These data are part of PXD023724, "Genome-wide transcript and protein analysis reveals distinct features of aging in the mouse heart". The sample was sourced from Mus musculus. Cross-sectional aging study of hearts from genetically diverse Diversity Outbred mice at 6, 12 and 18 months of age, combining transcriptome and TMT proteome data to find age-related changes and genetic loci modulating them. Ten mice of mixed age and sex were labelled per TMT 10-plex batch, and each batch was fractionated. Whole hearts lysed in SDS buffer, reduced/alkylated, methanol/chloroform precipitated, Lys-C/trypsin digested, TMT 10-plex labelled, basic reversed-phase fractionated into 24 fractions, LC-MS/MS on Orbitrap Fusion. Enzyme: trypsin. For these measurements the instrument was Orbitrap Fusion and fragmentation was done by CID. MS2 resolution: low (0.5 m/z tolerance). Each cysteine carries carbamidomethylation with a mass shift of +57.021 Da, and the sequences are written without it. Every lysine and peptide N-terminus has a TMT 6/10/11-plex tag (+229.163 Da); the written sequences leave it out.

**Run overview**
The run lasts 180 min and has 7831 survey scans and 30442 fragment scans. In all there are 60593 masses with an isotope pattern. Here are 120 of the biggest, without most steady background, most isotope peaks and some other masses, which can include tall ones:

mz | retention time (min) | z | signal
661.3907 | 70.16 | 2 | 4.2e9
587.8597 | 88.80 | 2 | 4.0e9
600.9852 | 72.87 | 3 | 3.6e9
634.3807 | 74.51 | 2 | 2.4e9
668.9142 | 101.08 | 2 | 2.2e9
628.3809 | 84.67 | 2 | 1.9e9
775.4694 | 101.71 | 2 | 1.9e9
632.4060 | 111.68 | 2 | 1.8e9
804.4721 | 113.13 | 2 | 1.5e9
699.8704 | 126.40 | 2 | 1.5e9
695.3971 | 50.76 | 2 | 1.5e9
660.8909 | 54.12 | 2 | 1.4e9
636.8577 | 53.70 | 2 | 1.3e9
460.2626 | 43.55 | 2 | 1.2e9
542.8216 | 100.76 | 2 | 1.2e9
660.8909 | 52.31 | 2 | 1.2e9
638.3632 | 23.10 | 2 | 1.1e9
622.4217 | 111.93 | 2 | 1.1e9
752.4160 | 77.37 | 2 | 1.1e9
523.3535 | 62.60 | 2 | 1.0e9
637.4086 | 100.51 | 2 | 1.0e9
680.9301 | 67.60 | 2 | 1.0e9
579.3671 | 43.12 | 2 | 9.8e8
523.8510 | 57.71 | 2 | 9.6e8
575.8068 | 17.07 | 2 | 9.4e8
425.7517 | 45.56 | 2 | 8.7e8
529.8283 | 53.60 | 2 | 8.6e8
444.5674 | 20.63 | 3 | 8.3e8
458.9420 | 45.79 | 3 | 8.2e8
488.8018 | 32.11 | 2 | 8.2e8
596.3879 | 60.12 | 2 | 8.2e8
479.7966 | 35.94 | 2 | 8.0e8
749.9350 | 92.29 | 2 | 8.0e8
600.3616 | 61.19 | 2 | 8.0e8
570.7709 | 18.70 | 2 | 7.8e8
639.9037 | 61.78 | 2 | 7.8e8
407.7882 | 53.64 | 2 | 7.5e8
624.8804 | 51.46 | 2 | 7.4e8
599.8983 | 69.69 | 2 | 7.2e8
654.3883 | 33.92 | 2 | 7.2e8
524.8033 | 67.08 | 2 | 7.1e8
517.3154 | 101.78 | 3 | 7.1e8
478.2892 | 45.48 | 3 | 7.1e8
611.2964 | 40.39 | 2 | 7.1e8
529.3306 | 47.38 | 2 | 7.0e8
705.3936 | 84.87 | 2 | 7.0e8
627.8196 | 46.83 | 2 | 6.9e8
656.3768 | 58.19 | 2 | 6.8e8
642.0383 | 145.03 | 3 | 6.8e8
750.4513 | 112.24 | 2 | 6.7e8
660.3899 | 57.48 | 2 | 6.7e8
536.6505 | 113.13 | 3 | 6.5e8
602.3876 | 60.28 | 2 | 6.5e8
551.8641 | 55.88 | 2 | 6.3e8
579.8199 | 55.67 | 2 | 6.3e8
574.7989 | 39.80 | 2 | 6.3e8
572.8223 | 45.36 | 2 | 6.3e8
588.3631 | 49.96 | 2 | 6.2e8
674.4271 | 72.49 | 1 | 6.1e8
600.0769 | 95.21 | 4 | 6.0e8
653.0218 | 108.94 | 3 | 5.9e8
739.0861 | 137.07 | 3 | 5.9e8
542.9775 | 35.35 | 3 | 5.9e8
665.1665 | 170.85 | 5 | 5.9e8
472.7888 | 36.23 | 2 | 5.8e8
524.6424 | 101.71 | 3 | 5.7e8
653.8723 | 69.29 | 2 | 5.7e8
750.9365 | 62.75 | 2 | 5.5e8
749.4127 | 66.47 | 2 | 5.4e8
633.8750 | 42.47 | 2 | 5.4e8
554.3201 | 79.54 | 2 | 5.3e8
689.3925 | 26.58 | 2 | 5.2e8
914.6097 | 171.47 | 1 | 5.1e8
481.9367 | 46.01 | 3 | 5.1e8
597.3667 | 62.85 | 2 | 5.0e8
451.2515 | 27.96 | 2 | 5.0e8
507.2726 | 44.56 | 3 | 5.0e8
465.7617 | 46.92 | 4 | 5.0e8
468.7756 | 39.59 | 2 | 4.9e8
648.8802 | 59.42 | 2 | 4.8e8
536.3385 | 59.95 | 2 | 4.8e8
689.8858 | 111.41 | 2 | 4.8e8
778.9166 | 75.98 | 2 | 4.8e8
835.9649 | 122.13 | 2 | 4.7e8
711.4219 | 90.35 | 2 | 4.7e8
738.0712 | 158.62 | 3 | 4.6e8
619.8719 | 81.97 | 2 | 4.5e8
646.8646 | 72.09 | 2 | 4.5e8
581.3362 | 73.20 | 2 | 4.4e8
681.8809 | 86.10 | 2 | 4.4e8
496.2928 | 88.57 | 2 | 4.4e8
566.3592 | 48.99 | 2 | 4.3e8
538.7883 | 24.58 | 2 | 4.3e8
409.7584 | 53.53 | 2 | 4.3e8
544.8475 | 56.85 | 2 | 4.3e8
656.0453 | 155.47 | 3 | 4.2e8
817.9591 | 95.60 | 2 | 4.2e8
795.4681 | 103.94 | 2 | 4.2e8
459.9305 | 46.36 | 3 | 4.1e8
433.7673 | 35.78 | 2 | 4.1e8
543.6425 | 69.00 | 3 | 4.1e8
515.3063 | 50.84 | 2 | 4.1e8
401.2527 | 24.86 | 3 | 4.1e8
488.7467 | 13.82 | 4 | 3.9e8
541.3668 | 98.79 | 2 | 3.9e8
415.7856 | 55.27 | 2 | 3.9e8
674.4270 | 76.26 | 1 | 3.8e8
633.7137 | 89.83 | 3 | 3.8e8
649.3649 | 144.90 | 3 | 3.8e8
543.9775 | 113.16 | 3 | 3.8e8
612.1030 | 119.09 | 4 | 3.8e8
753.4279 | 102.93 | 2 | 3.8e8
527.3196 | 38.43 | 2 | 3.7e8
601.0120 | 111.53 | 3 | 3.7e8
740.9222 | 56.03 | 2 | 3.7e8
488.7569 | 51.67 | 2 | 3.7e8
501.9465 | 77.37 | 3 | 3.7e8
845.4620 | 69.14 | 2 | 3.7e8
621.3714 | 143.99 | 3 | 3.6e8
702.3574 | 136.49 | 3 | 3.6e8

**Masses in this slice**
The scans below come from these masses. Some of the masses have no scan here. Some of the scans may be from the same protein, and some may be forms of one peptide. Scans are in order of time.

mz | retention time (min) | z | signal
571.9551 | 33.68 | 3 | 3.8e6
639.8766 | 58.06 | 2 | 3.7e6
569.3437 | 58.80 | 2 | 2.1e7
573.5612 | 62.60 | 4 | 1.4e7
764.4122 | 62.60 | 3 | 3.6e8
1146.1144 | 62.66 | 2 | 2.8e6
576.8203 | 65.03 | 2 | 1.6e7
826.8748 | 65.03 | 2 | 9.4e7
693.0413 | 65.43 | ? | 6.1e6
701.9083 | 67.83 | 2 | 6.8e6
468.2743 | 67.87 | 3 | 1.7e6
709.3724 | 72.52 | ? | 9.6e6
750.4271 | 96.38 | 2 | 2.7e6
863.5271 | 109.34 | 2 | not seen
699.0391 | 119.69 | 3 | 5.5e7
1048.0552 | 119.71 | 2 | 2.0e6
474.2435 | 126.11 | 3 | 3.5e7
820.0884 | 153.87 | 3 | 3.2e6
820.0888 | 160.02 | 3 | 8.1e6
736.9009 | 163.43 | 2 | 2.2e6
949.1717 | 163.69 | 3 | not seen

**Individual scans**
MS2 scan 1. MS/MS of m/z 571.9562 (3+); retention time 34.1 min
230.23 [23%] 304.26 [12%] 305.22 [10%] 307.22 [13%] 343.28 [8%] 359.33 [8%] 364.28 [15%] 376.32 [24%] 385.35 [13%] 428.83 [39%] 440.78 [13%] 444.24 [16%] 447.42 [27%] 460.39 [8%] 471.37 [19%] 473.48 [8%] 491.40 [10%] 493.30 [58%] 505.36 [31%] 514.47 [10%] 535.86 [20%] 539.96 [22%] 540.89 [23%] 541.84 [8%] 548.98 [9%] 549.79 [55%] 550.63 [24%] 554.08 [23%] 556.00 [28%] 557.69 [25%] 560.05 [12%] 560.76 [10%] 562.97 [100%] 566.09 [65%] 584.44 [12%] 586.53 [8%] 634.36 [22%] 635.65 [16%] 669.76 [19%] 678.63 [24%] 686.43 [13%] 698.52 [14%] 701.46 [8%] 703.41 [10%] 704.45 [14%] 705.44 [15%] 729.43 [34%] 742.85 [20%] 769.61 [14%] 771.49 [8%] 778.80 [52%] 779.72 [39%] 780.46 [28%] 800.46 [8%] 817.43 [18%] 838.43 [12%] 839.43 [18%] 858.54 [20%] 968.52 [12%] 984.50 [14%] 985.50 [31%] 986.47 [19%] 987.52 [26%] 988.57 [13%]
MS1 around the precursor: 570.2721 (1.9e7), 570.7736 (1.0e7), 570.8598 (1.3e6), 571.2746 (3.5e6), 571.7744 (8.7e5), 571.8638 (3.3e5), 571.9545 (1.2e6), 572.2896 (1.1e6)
First choice: EQLEEEEEAK + a sodium ion in place of a proton (+21.982 Da) (site open) (prob. 90%)
Identified fragments: y1 = 376.32 | y2 = 447.42 | y4^2 = 364.28 | y5^2 = 428.83 | y6 = 985.50 | y6^2 = 493.30 | y9^2 = 678.63 | b4 = 729.43 | b5 = 858.54 | b6 = 987.52 | b8^2 = 634.36 | y5-17 = 839.43 | y6-17 = 968.52 | b7-18^2 = 549.79 | a4 = 701.46 | parent-18^3 = 566.09 | y6 13C = 986.47 | b6 13C = 988.57

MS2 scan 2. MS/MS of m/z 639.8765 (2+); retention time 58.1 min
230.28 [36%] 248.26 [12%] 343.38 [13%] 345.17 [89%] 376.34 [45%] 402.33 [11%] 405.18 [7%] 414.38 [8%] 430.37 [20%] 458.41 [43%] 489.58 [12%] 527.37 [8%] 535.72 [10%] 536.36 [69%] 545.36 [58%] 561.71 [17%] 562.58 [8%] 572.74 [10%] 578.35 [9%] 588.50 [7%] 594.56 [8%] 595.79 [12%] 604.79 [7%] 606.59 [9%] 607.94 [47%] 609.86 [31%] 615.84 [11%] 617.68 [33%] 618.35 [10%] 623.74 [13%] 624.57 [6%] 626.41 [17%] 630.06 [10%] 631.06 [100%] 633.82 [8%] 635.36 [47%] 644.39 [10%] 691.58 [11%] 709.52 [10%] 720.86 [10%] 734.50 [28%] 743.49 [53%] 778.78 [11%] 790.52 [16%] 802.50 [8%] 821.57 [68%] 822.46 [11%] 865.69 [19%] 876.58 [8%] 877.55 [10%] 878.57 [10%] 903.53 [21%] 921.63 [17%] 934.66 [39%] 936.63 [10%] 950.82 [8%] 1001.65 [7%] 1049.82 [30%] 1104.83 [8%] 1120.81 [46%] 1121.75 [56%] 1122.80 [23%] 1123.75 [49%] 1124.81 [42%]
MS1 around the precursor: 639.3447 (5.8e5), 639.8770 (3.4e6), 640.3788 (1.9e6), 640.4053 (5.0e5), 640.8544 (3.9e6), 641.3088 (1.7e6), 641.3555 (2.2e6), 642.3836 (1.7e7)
First choice: DISVVCK (prob. 99%)
Identified fragments: y1 = 376.34 | y2 = 536.36 | y3 = 635.36 | y4 = 734.50 | y5 = 821.57 | y6 = 934.66 | b1 = 345.17 | b2 = 458.41 | b3 = 545.36 | b4 = 644.39 | b5 = 743.49 | b6 = 903.53 | y3-17 = 618.35 | b3-18 = 527.37 | b4-18 = 626.41 | a2 = 430.37 | parent-18^2 = 631.06 | y5 13C = 822.46

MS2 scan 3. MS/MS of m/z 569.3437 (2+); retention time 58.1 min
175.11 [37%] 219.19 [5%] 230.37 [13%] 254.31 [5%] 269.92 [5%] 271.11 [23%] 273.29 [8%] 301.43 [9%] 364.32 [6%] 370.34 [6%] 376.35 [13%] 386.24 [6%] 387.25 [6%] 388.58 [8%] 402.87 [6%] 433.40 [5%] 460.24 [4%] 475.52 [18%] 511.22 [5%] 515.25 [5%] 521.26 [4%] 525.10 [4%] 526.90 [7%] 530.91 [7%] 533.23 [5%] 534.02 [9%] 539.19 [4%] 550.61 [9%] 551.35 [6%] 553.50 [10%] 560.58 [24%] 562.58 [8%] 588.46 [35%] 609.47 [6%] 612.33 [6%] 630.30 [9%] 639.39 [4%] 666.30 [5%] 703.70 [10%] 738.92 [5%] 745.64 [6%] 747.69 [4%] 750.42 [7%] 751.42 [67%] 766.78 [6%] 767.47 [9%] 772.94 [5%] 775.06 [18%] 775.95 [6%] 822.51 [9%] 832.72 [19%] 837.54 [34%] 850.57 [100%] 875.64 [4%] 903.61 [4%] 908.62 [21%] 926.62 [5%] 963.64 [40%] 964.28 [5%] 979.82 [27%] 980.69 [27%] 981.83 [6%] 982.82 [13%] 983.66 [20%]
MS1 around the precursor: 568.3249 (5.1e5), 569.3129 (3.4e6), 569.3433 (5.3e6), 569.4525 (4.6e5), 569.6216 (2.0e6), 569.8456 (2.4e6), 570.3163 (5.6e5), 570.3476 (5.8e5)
First choice: ASSIYVIR (prob. 99%)
Identified fragments: y1 = 175.11 | y4 = 550.61 | y6 = 750.42 | y7 = 837.54 | b1 = 301.43 | b3 = 475.52 | b4 = 588.46 | b5 = 751.42 | b6 = 850.57 | b7 = 963.64 | y2-17 = 271.11 | a1 = 273.29 | parent-18^2 = 560.58

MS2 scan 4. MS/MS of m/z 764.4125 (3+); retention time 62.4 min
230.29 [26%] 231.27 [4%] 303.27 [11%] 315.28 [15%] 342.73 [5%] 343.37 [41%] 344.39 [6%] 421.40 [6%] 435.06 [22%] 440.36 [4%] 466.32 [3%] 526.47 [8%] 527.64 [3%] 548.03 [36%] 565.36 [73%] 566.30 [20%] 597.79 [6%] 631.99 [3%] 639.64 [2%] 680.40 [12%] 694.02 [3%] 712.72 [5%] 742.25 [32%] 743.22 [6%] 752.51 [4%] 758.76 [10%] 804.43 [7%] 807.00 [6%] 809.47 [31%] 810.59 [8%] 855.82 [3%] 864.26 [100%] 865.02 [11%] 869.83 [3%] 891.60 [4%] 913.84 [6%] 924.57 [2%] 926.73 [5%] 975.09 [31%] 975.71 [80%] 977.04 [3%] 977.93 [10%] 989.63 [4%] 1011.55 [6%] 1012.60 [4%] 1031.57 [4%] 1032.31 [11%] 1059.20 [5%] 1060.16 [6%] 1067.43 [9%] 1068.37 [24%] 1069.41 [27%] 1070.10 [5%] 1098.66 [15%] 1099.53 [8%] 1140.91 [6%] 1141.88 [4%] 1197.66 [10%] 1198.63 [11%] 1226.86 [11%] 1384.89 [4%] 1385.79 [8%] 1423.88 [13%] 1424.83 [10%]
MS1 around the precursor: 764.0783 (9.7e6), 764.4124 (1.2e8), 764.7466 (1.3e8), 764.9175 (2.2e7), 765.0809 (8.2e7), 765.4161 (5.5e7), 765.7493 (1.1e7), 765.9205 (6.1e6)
First choice: LPAKPEVSSDEDVQYR (prob. 99%)
Identified fragments: y3 = 466.32 | y4 = 565.36 | y5 = 680.40 | y6 = 809.47 | y7 = 924.57 | y8 = 1011.55 | y9 = 1098.66 | y10 = 1197.66 | y12 = 1423.88 | y14^2 = 926.73 | y15^2 = 975.09 | b1 = 343.37 | b2 = 440.36 | b4^2 = 435.06 | b6^2 = 548.03 | b10^2 = 742.25 | b12^2 = 864.26 | b13^2 = 913.84 | b14^2 = 977.93 | b15^2 = 1059.20 | b8-18^2 = 631.99 | a1 = 315.28 | parent-18^3 = 758.76 | y4 13C = 566.30 | y6 13C = 810.59 | y8 13C = 1012.60 | y9 13C = 1099.53 | y12 13C = 1424.83

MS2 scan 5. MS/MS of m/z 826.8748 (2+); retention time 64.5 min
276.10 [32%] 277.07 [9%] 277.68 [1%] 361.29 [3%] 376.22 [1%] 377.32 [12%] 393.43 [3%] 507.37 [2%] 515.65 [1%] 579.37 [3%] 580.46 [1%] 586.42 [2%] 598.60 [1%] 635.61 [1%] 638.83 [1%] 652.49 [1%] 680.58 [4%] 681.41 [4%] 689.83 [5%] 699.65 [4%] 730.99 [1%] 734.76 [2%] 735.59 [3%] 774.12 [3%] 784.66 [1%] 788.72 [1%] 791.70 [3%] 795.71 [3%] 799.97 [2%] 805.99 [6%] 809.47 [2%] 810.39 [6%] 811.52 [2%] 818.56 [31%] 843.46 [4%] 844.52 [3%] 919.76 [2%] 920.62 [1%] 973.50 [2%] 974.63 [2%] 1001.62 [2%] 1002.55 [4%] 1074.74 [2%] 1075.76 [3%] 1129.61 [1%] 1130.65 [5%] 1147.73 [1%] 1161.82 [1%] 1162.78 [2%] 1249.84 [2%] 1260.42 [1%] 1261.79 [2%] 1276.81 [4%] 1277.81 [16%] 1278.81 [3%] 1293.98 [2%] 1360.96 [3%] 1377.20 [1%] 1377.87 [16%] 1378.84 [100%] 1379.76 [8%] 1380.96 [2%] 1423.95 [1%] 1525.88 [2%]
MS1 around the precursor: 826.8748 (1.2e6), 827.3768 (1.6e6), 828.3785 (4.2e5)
First choice: unknown

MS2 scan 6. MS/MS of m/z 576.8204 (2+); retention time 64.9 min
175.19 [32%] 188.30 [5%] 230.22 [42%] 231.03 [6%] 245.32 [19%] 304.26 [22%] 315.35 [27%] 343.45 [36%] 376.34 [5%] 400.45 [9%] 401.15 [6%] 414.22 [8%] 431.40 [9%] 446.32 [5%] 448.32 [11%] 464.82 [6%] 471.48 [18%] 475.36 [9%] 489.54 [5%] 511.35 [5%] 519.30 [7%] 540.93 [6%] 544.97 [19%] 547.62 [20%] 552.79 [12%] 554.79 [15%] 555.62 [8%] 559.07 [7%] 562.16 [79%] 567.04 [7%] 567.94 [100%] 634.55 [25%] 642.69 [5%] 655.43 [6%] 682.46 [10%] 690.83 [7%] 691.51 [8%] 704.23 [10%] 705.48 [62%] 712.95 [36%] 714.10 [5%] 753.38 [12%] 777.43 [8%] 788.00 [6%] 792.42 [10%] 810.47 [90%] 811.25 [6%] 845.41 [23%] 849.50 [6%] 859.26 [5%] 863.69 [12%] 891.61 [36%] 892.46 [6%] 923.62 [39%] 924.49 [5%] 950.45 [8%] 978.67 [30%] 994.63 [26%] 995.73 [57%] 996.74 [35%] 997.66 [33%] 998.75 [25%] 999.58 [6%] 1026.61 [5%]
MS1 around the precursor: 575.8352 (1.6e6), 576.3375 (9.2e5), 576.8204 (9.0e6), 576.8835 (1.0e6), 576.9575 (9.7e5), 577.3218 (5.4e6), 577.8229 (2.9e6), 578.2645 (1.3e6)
First choice: LGAYAWSR (prob. 99%)
Identified fragments: y1 = 175.19 | y3 = 448.32 | y4 = 519.30 | y5 = 682.46 | y6 = 753.38 | y7 = 810.47 | b1 = 343.45 | b2 = 400.45 | b3 = 471.48 | b4 = 634.55 | b5 = 705.48 | b6 = 891.61 | b7 = 978.67 | y2-17 = 245.32 | y3-17 = 431.40 | y7-18 = 792.42 | a1 = 315.35 | parent-18^2 = 567.94 | b6 13C = 892.46

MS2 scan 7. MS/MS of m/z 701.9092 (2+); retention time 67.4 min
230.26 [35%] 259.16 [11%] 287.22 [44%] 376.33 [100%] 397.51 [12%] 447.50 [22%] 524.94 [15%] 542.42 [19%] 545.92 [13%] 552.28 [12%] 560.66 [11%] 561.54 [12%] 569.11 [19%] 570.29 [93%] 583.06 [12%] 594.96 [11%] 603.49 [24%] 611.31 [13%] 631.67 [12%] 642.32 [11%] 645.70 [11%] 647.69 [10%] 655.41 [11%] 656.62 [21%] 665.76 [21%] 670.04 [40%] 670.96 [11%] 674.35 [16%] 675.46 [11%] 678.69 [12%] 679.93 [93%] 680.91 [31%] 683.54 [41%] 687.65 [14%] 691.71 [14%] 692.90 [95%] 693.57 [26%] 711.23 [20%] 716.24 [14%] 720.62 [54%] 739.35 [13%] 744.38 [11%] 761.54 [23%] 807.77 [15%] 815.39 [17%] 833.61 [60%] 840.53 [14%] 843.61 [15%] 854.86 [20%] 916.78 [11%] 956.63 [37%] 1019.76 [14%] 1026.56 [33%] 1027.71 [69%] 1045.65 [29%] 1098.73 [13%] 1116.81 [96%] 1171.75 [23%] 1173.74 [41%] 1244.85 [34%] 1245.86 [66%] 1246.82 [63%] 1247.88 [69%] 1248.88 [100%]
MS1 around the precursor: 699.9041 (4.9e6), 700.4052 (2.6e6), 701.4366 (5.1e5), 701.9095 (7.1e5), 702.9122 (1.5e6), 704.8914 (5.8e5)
First choice: GPGELCLAK (prob. 99%)
Identified fragments: y1 = 376.33 | y2 = 447.50 | y3 = 560.66 | y4 = 720.62 | y5 = 833.61 | y7 = 1019.76 | y8 = 1116.81 | b1 = 287.22 | b4 = 570.29 | b5 = 683.54 | b6 = 843.61 | b7 = 956.63 | b8 = 1027.71 | y8-18 = 1098.73 | b4-18 = 552.28 | a1 = 259.16 | y3-18 or a4 = 542.42 | parent-18^2 = 692.90

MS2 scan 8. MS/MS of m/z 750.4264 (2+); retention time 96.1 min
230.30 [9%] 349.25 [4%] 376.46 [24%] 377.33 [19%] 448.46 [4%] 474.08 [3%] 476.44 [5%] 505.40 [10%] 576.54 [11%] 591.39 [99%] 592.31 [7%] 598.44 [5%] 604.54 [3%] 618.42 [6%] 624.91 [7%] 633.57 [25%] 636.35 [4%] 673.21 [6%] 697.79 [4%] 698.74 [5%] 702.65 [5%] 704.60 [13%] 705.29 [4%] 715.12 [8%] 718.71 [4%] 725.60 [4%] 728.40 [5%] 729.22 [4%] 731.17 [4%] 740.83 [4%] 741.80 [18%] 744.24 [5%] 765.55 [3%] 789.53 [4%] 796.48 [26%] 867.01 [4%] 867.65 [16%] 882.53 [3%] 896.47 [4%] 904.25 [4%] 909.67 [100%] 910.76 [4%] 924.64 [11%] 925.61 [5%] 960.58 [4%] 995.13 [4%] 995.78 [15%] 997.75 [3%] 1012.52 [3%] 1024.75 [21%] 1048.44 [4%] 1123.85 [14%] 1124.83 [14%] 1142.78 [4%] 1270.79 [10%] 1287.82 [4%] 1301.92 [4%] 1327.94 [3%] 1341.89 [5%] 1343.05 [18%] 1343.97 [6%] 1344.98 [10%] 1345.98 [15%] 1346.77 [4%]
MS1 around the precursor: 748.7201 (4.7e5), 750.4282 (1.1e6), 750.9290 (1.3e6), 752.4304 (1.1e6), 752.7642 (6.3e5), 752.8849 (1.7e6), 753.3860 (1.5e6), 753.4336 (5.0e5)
First choice: FVDLYGAQ[Deamidated]K (prob. 99%)
Identified fragments: y1 = 376.46 | y2 = 505.40 | y3 = 576.54 | y4 = 633.57 | y5 = 796.48 | y6 = 909.67 | y7 = 1024.75 | y8 = 1123.85 | b2 = 476.44 | b3 = 591.39 | b4 = 704.60 | b5 = 867.65 | b6 = 924.64 | b7 = 995.78 | b8 = 1124.83 | a2 = 448.46 | parent-18^2 = 741.80 | b3 13C = 592.31 | y6 13C = 910.76 | b6 13C = 925.61

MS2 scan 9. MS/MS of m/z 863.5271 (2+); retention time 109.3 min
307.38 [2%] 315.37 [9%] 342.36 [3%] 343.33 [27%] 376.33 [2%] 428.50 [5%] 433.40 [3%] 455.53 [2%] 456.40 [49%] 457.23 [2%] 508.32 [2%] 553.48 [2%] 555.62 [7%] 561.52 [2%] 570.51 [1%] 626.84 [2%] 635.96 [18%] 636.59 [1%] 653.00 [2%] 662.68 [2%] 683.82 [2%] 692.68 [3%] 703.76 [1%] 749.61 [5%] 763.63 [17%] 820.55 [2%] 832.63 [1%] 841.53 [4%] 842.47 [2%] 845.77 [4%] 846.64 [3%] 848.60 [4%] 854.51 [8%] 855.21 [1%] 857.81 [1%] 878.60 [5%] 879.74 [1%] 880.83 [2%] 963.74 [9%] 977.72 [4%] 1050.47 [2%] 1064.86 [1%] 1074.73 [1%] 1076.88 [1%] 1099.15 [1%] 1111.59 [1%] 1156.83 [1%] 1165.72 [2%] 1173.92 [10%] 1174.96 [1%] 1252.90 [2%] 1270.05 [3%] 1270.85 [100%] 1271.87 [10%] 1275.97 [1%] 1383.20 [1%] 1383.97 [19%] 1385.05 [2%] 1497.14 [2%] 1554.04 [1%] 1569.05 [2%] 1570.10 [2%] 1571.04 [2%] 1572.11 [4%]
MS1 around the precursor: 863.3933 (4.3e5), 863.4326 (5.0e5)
First choice: LLPPVVDTTQGK (prob. 99%)
Identified fragments: y2 = 433.40 | y3 = 561.52 | y5 = 763.63 | y6 = 878.60 | y7 = 977.72 | y9 = 1173.92 | y10 = 1270.85 | y10^2 = 635.96 | y11 = 1383.97 | y11^2 = 692.68 | b1 = 343.33 | b2 = 456.40 | b3 = 553.48 | b5 = 749.61 | b6 = 848.60 | b7 = 963.74 | y10-18 = 1252.90 | a1 = 315.37 | a2 = 428.50 | b2 13C = 457.23 | y6 13C = 879.74 | y9 13C = 1174.96 | y10 13C = 1271.87 | y11 13C = 1385.05

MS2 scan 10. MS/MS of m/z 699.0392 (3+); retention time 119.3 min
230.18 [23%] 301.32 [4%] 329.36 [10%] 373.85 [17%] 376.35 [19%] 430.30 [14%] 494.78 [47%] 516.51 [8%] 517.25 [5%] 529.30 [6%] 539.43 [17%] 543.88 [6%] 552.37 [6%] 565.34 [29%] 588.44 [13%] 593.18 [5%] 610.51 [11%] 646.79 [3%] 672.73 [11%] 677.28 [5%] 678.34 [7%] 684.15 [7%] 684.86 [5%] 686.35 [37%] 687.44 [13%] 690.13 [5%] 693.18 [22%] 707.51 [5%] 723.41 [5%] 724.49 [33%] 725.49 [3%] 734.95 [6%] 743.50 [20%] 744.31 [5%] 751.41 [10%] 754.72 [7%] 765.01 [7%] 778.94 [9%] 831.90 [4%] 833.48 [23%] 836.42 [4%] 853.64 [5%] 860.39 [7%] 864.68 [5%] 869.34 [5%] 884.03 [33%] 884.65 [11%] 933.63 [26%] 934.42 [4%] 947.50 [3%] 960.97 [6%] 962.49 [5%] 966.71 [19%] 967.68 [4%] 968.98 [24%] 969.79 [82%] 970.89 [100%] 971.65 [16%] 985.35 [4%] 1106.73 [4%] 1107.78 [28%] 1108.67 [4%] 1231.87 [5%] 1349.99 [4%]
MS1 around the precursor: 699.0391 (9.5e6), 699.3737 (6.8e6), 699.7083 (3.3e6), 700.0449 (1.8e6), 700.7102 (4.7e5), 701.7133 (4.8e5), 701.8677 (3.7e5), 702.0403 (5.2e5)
First choice: VTSAYLQDIENAYK + a sodium ion in place of a proton (+21.982 Da) (site open) (prob. 90%)
Identified fragments: y1 = 376.35 | y2 = 539.43 | y3 = 610.51 | y4 = 724.49 | y5 = 853.64 | y6 = 966.71 | y7^2 = 552.37 | y9^2 = 672.73 | y10^2 = 754.72 | y12^2 = 833.48 | y13^2 = 884.03 | b1 = 329.36 | b2 = 430.30 | b3 = 517.25 | b4 = 588.44 | b5 = 751.41 | b6 = 864.68 | b8^2 = 565.34 | b10^2 = 686.35 | b11^2 = 743.50 | b12^2 = 778.94 | y4-17 = 707.51 | a1 = 301.32 | parent-18^3 = 693.18 | y4 13C = 725.49 | y6 13C = 967.68

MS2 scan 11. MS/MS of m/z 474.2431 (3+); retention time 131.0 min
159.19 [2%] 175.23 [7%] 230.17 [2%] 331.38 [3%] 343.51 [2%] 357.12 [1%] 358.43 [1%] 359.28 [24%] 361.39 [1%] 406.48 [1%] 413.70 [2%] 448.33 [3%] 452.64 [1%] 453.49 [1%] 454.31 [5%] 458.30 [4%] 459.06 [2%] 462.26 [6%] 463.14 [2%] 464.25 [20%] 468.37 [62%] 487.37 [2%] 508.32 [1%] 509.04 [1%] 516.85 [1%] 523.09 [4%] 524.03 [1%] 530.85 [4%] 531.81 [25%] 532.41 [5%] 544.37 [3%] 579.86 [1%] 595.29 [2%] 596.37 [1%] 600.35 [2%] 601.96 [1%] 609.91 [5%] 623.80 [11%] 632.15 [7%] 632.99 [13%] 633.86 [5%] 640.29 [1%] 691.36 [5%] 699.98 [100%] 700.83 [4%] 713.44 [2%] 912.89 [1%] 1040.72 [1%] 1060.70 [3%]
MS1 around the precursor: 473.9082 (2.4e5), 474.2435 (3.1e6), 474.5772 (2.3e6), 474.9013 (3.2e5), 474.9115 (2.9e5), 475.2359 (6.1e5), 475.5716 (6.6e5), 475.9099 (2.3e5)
First choice: EQGFLSFWR with a sodium ion in place of a proton (+21.982 Da) (unlocalised) (prob. 75%)
Identified fragments: y1 = 175.23 | b5^2 = 413.70 | b7 = 1060.70 | b7^2 = 530.85 | b8^2 = 623.80 | y5-17 = 691.36 | parent-18^3 = 468.37

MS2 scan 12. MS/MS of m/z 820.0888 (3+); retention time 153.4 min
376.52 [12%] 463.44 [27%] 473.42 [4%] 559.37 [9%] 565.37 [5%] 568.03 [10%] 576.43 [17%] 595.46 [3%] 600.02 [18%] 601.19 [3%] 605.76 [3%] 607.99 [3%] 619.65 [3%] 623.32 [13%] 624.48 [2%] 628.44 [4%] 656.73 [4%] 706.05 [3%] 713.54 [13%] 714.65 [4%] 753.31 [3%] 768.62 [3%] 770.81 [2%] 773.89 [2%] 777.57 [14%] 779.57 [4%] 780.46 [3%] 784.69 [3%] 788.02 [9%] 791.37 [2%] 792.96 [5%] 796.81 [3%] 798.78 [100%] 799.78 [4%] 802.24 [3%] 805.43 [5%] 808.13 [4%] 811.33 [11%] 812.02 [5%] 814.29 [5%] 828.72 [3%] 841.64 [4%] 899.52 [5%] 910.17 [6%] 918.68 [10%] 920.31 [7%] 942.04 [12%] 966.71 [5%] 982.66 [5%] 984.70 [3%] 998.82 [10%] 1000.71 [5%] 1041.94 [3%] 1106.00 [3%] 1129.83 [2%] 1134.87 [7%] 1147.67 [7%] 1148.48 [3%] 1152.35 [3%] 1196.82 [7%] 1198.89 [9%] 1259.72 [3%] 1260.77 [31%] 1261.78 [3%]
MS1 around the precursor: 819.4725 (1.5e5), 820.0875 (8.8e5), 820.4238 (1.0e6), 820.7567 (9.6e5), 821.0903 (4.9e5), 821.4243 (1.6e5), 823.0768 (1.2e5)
First choice: MM[Oxidation]DFETFLPM[Oxidation]LQHISK (prob. 80%) / M[Oxidation]MDFETFLPM[Oxidation]LQHISK (prob. 20%)
Identified fragments for the leading candidate: y1 = 376.52 | y2 = 463.44 | y3 = 576.43 | y4 = 713.54 | y5 = 841.64 | y8 = 1198.89 | y8^2 = 600.02 | y9^2 = 656.73 | y13^2 = 918.68 | b3 = 623.32 | b5 = 899.52 | b6 = 1000.71 | b7 = 1147.67 | b8 = 1260.77 | b13^2 = 942.04 | b14^2 = 998.82 | b6-18 = 982.66 | a3 = 595.46 | b3 13C = 624.48 | y4 13C = 714.65 | b7 13C = 1148.48 | b8 13C = 1261.78

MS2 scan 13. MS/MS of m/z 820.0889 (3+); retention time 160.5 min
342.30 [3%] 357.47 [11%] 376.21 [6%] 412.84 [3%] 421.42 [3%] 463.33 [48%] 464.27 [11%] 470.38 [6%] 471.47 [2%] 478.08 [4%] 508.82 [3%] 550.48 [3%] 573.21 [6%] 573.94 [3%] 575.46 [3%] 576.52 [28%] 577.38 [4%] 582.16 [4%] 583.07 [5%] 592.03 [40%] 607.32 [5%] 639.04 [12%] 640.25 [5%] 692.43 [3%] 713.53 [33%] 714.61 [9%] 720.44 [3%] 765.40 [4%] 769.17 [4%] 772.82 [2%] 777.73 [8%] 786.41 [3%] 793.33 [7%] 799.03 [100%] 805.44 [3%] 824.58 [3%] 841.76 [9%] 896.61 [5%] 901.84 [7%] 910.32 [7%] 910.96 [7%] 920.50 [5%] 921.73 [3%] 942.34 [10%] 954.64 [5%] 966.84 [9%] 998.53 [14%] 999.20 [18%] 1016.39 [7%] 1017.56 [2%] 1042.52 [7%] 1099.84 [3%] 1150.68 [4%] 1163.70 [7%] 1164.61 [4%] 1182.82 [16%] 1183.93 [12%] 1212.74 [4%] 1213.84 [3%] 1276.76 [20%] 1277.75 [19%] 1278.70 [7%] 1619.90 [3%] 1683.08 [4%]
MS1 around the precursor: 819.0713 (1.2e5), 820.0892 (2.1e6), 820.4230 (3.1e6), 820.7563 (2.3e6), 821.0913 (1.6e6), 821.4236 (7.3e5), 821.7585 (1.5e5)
First choice: M[Oxidation]M[Oxidation]DFETFLPMLQHISK (prob. 99%)
Identified fragments: y1 = 376.21 | y2 = 463.33 | y3 = 576.52 | y4 = 713.53 | y4^2 = 357.47 | y5 = 841.76 | y5^2 = 421.42 | y6 = 954.64 | y6^2 = 478.08 | y8 = 1182.82 | y8^2 = 592.03 | y11^2 = 772.82 | y13^2 = 910.96 | b4 = 786.41 | b6 = 1016.39 | b7 = 1163.70 | b8 = 1276.76 | b8^2 = 639.04 | b13^2 = 942.34 | y5-17 = 824.58 | b6-18 or b14^2 = 998.53 | y2 13C = 464.27 | y3 13C = 577.38 | y4 13C = 714.61 | b6 13C = 1017.56 | b7 13C = 1164.61 | y8 13C = 1183.93 | b8 13C = 1277.75

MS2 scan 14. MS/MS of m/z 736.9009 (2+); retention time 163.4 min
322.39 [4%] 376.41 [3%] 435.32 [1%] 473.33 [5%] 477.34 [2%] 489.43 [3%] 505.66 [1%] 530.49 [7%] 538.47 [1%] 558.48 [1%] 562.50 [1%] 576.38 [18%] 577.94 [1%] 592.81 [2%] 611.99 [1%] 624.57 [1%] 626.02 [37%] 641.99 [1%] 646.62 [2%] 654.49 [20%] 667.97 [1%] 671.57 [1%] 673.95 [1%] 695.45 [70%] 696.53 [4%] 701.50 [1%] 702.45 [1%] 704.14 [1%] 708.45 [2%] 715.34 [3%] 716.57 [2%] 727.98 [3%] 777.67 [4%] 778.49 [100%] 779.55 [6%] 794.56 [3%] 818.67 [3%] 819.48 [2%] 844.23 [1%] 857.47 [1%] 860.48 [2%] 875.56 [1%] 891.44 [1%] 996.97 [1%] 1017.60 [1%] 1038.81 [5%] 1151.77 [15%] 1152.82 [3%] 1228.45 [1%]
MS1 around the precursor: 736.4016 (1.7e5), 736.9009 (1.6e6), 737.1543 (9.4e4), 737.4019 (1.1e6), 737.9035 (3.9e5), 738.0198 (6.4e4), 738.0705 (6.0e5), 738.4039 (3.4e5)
First choice: SFNTVPYIVGF (prob. 99%)
Identified fragments: y3 = 322.39 | y6 = 695.45 | y7 = 794.56 | b5 = 778.49 | b6 = 875.56 | b7 = 1038.81 | b8 = 1151.77 | parent-18^2 = 727.98 | y6 13C = 696.53 | b5 13C = 779.55 | b8 13C = 1152.82

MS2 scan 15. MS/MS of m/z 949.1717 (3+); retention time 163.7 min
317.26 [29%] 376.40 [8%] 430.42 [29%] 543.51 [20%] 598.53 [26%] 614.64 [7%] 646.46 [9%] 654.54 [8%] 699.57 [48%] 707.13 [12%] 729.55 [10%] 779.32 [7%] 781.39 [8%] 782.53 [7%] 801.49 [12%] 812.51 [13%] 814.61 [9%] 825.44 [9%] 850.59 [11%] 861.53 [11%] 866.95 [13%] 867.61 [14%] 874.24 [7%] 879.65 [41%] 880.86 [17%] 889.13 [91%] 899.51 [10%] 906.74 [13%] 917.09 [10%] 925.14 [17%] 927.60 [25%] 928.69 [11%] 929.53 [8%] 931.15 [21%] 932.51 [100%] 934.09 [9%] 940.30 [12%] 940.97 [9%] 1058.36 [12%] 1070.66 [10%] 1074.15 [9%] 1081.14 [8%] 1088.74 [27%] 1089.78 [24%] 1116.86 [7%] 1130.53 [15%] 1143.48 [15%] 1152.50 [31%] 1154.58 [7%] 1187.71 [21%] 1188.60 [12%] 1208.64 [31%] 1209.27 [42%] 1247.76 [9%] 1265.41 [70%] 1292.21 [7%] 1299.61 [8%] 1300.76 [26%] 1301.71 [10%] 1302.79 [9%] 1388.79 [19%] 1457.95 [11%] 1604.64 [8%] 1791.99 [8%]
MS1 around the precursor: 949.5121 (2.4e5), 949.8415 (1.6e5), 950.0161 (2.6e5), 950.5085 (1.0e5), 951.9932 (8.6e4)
First choice: LAALTPGFTGADISNVCNEAALIAAR (prob. 90%)
Identified fragments: y3 = 317.26 | y4 = 430.42 | y5 = 543.51 | y6 = 614.64 | y8 = 814.61 | y10 = 1088.74 | y11 = 1187.71 | y13 = 1388.79 | y21^2 = 1074.15 | b4 = 598.53 | b5 = 699.57 | b13 = 1457.95 | b13^2 = 729.55 | b16^2 = 879.65 | b19^2 = 1081.14 | b20^2 = 1116.86 | b21^2 = 1152.50 | b22^2 = 1208.64 | b23^2 = 1265.41 | b24^2 = 1300.76 | y10-18 = 1070.66 | y10 13C = 1089.78 | y11 13C = 1188.60

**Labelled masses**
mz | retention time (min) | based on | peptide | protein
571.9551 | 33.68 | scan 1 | EQLEEEEEAK, carrying a sodium ion in place of a proton (+21.982 Da) at an undetermined site | Myh9
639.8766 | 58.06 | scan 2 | DISVVCK | Macf1
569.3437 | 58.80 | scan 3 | ASSIYVIR | Obscn
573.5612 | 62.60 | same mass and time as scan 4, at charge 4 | LPAKPEVSSDEDVQYR | Hadha
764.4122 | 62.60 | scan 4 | LPAKPEVSSDEDVQYR | Hadha
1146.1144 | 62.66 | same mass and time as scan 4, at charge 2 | LPAKPEVSSDEDVQYR | Hadha
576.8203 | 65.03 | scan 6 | LGAYAWSR | Obscn
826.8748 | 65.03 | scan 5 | unknown | -
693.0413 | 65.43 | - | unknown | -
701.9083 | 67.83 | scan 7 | GPGELCLAK | Xirp1
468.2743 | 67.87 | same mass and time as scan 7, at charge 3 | GPGELCLAK | Xirp1
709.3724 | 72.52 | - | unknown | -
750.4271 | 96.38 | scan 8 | FVDLYGAQ[Deamidated]K | Hadha
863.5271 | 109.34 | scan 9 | LLPPVVDTTQGK | Ces1c
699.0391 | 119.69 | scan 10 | VTSAYLQDIENAYK + a sodium ion in place of a proton (+21.982 Da) (site open) | Ndufa10
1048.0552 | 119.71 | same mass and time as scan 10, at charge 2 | VTSAYLQDIENAYK with a sodium ion in place of a proton (+21.982 Da); the site is not settled | Ndufa10
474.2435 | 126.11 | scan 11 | EQGFLSFWR + a sodium ion in place of a proton (+21.982 Da) (site open) (uncertain) | Slc25a4, if the peptide is right
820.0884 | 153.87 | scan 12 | MM[Oxidation]DFETFLPM[Oxidation]LQHISK (site uncertain) | Myl3
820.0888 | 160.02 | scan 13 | M[Oxidation]M[Oxidation]DFETFLPMLQHISK | Myl3
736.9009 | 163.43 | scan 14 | SFNTVPYIVGF | Ces1c
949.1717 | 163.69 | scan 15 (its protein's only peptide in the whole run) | LAALTPGFTGADISNVCNEAALIAAR | Afg3l1 (rests on one peptide)

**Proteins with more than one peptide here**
- Scans 3 and 6: 2 peptides of Obscurin (Obscn, A2AAJ9). These scans cover residues 553-560 and 651-658 of its 8886 residues.
- Scans 4 and 8: 2 peptides of Trifunctional enzyme subunit alpha, mitochondrial (Hadha, Q8BMS1). These scans cover residues 661-676 and 720-728 of its 763 residues.
- Scans 9 and 14: 2 peptides of Carboxylesterase 1C (Ces1c, P23953). These scans cover residues 21-32 and 328-338 of its 554 residues.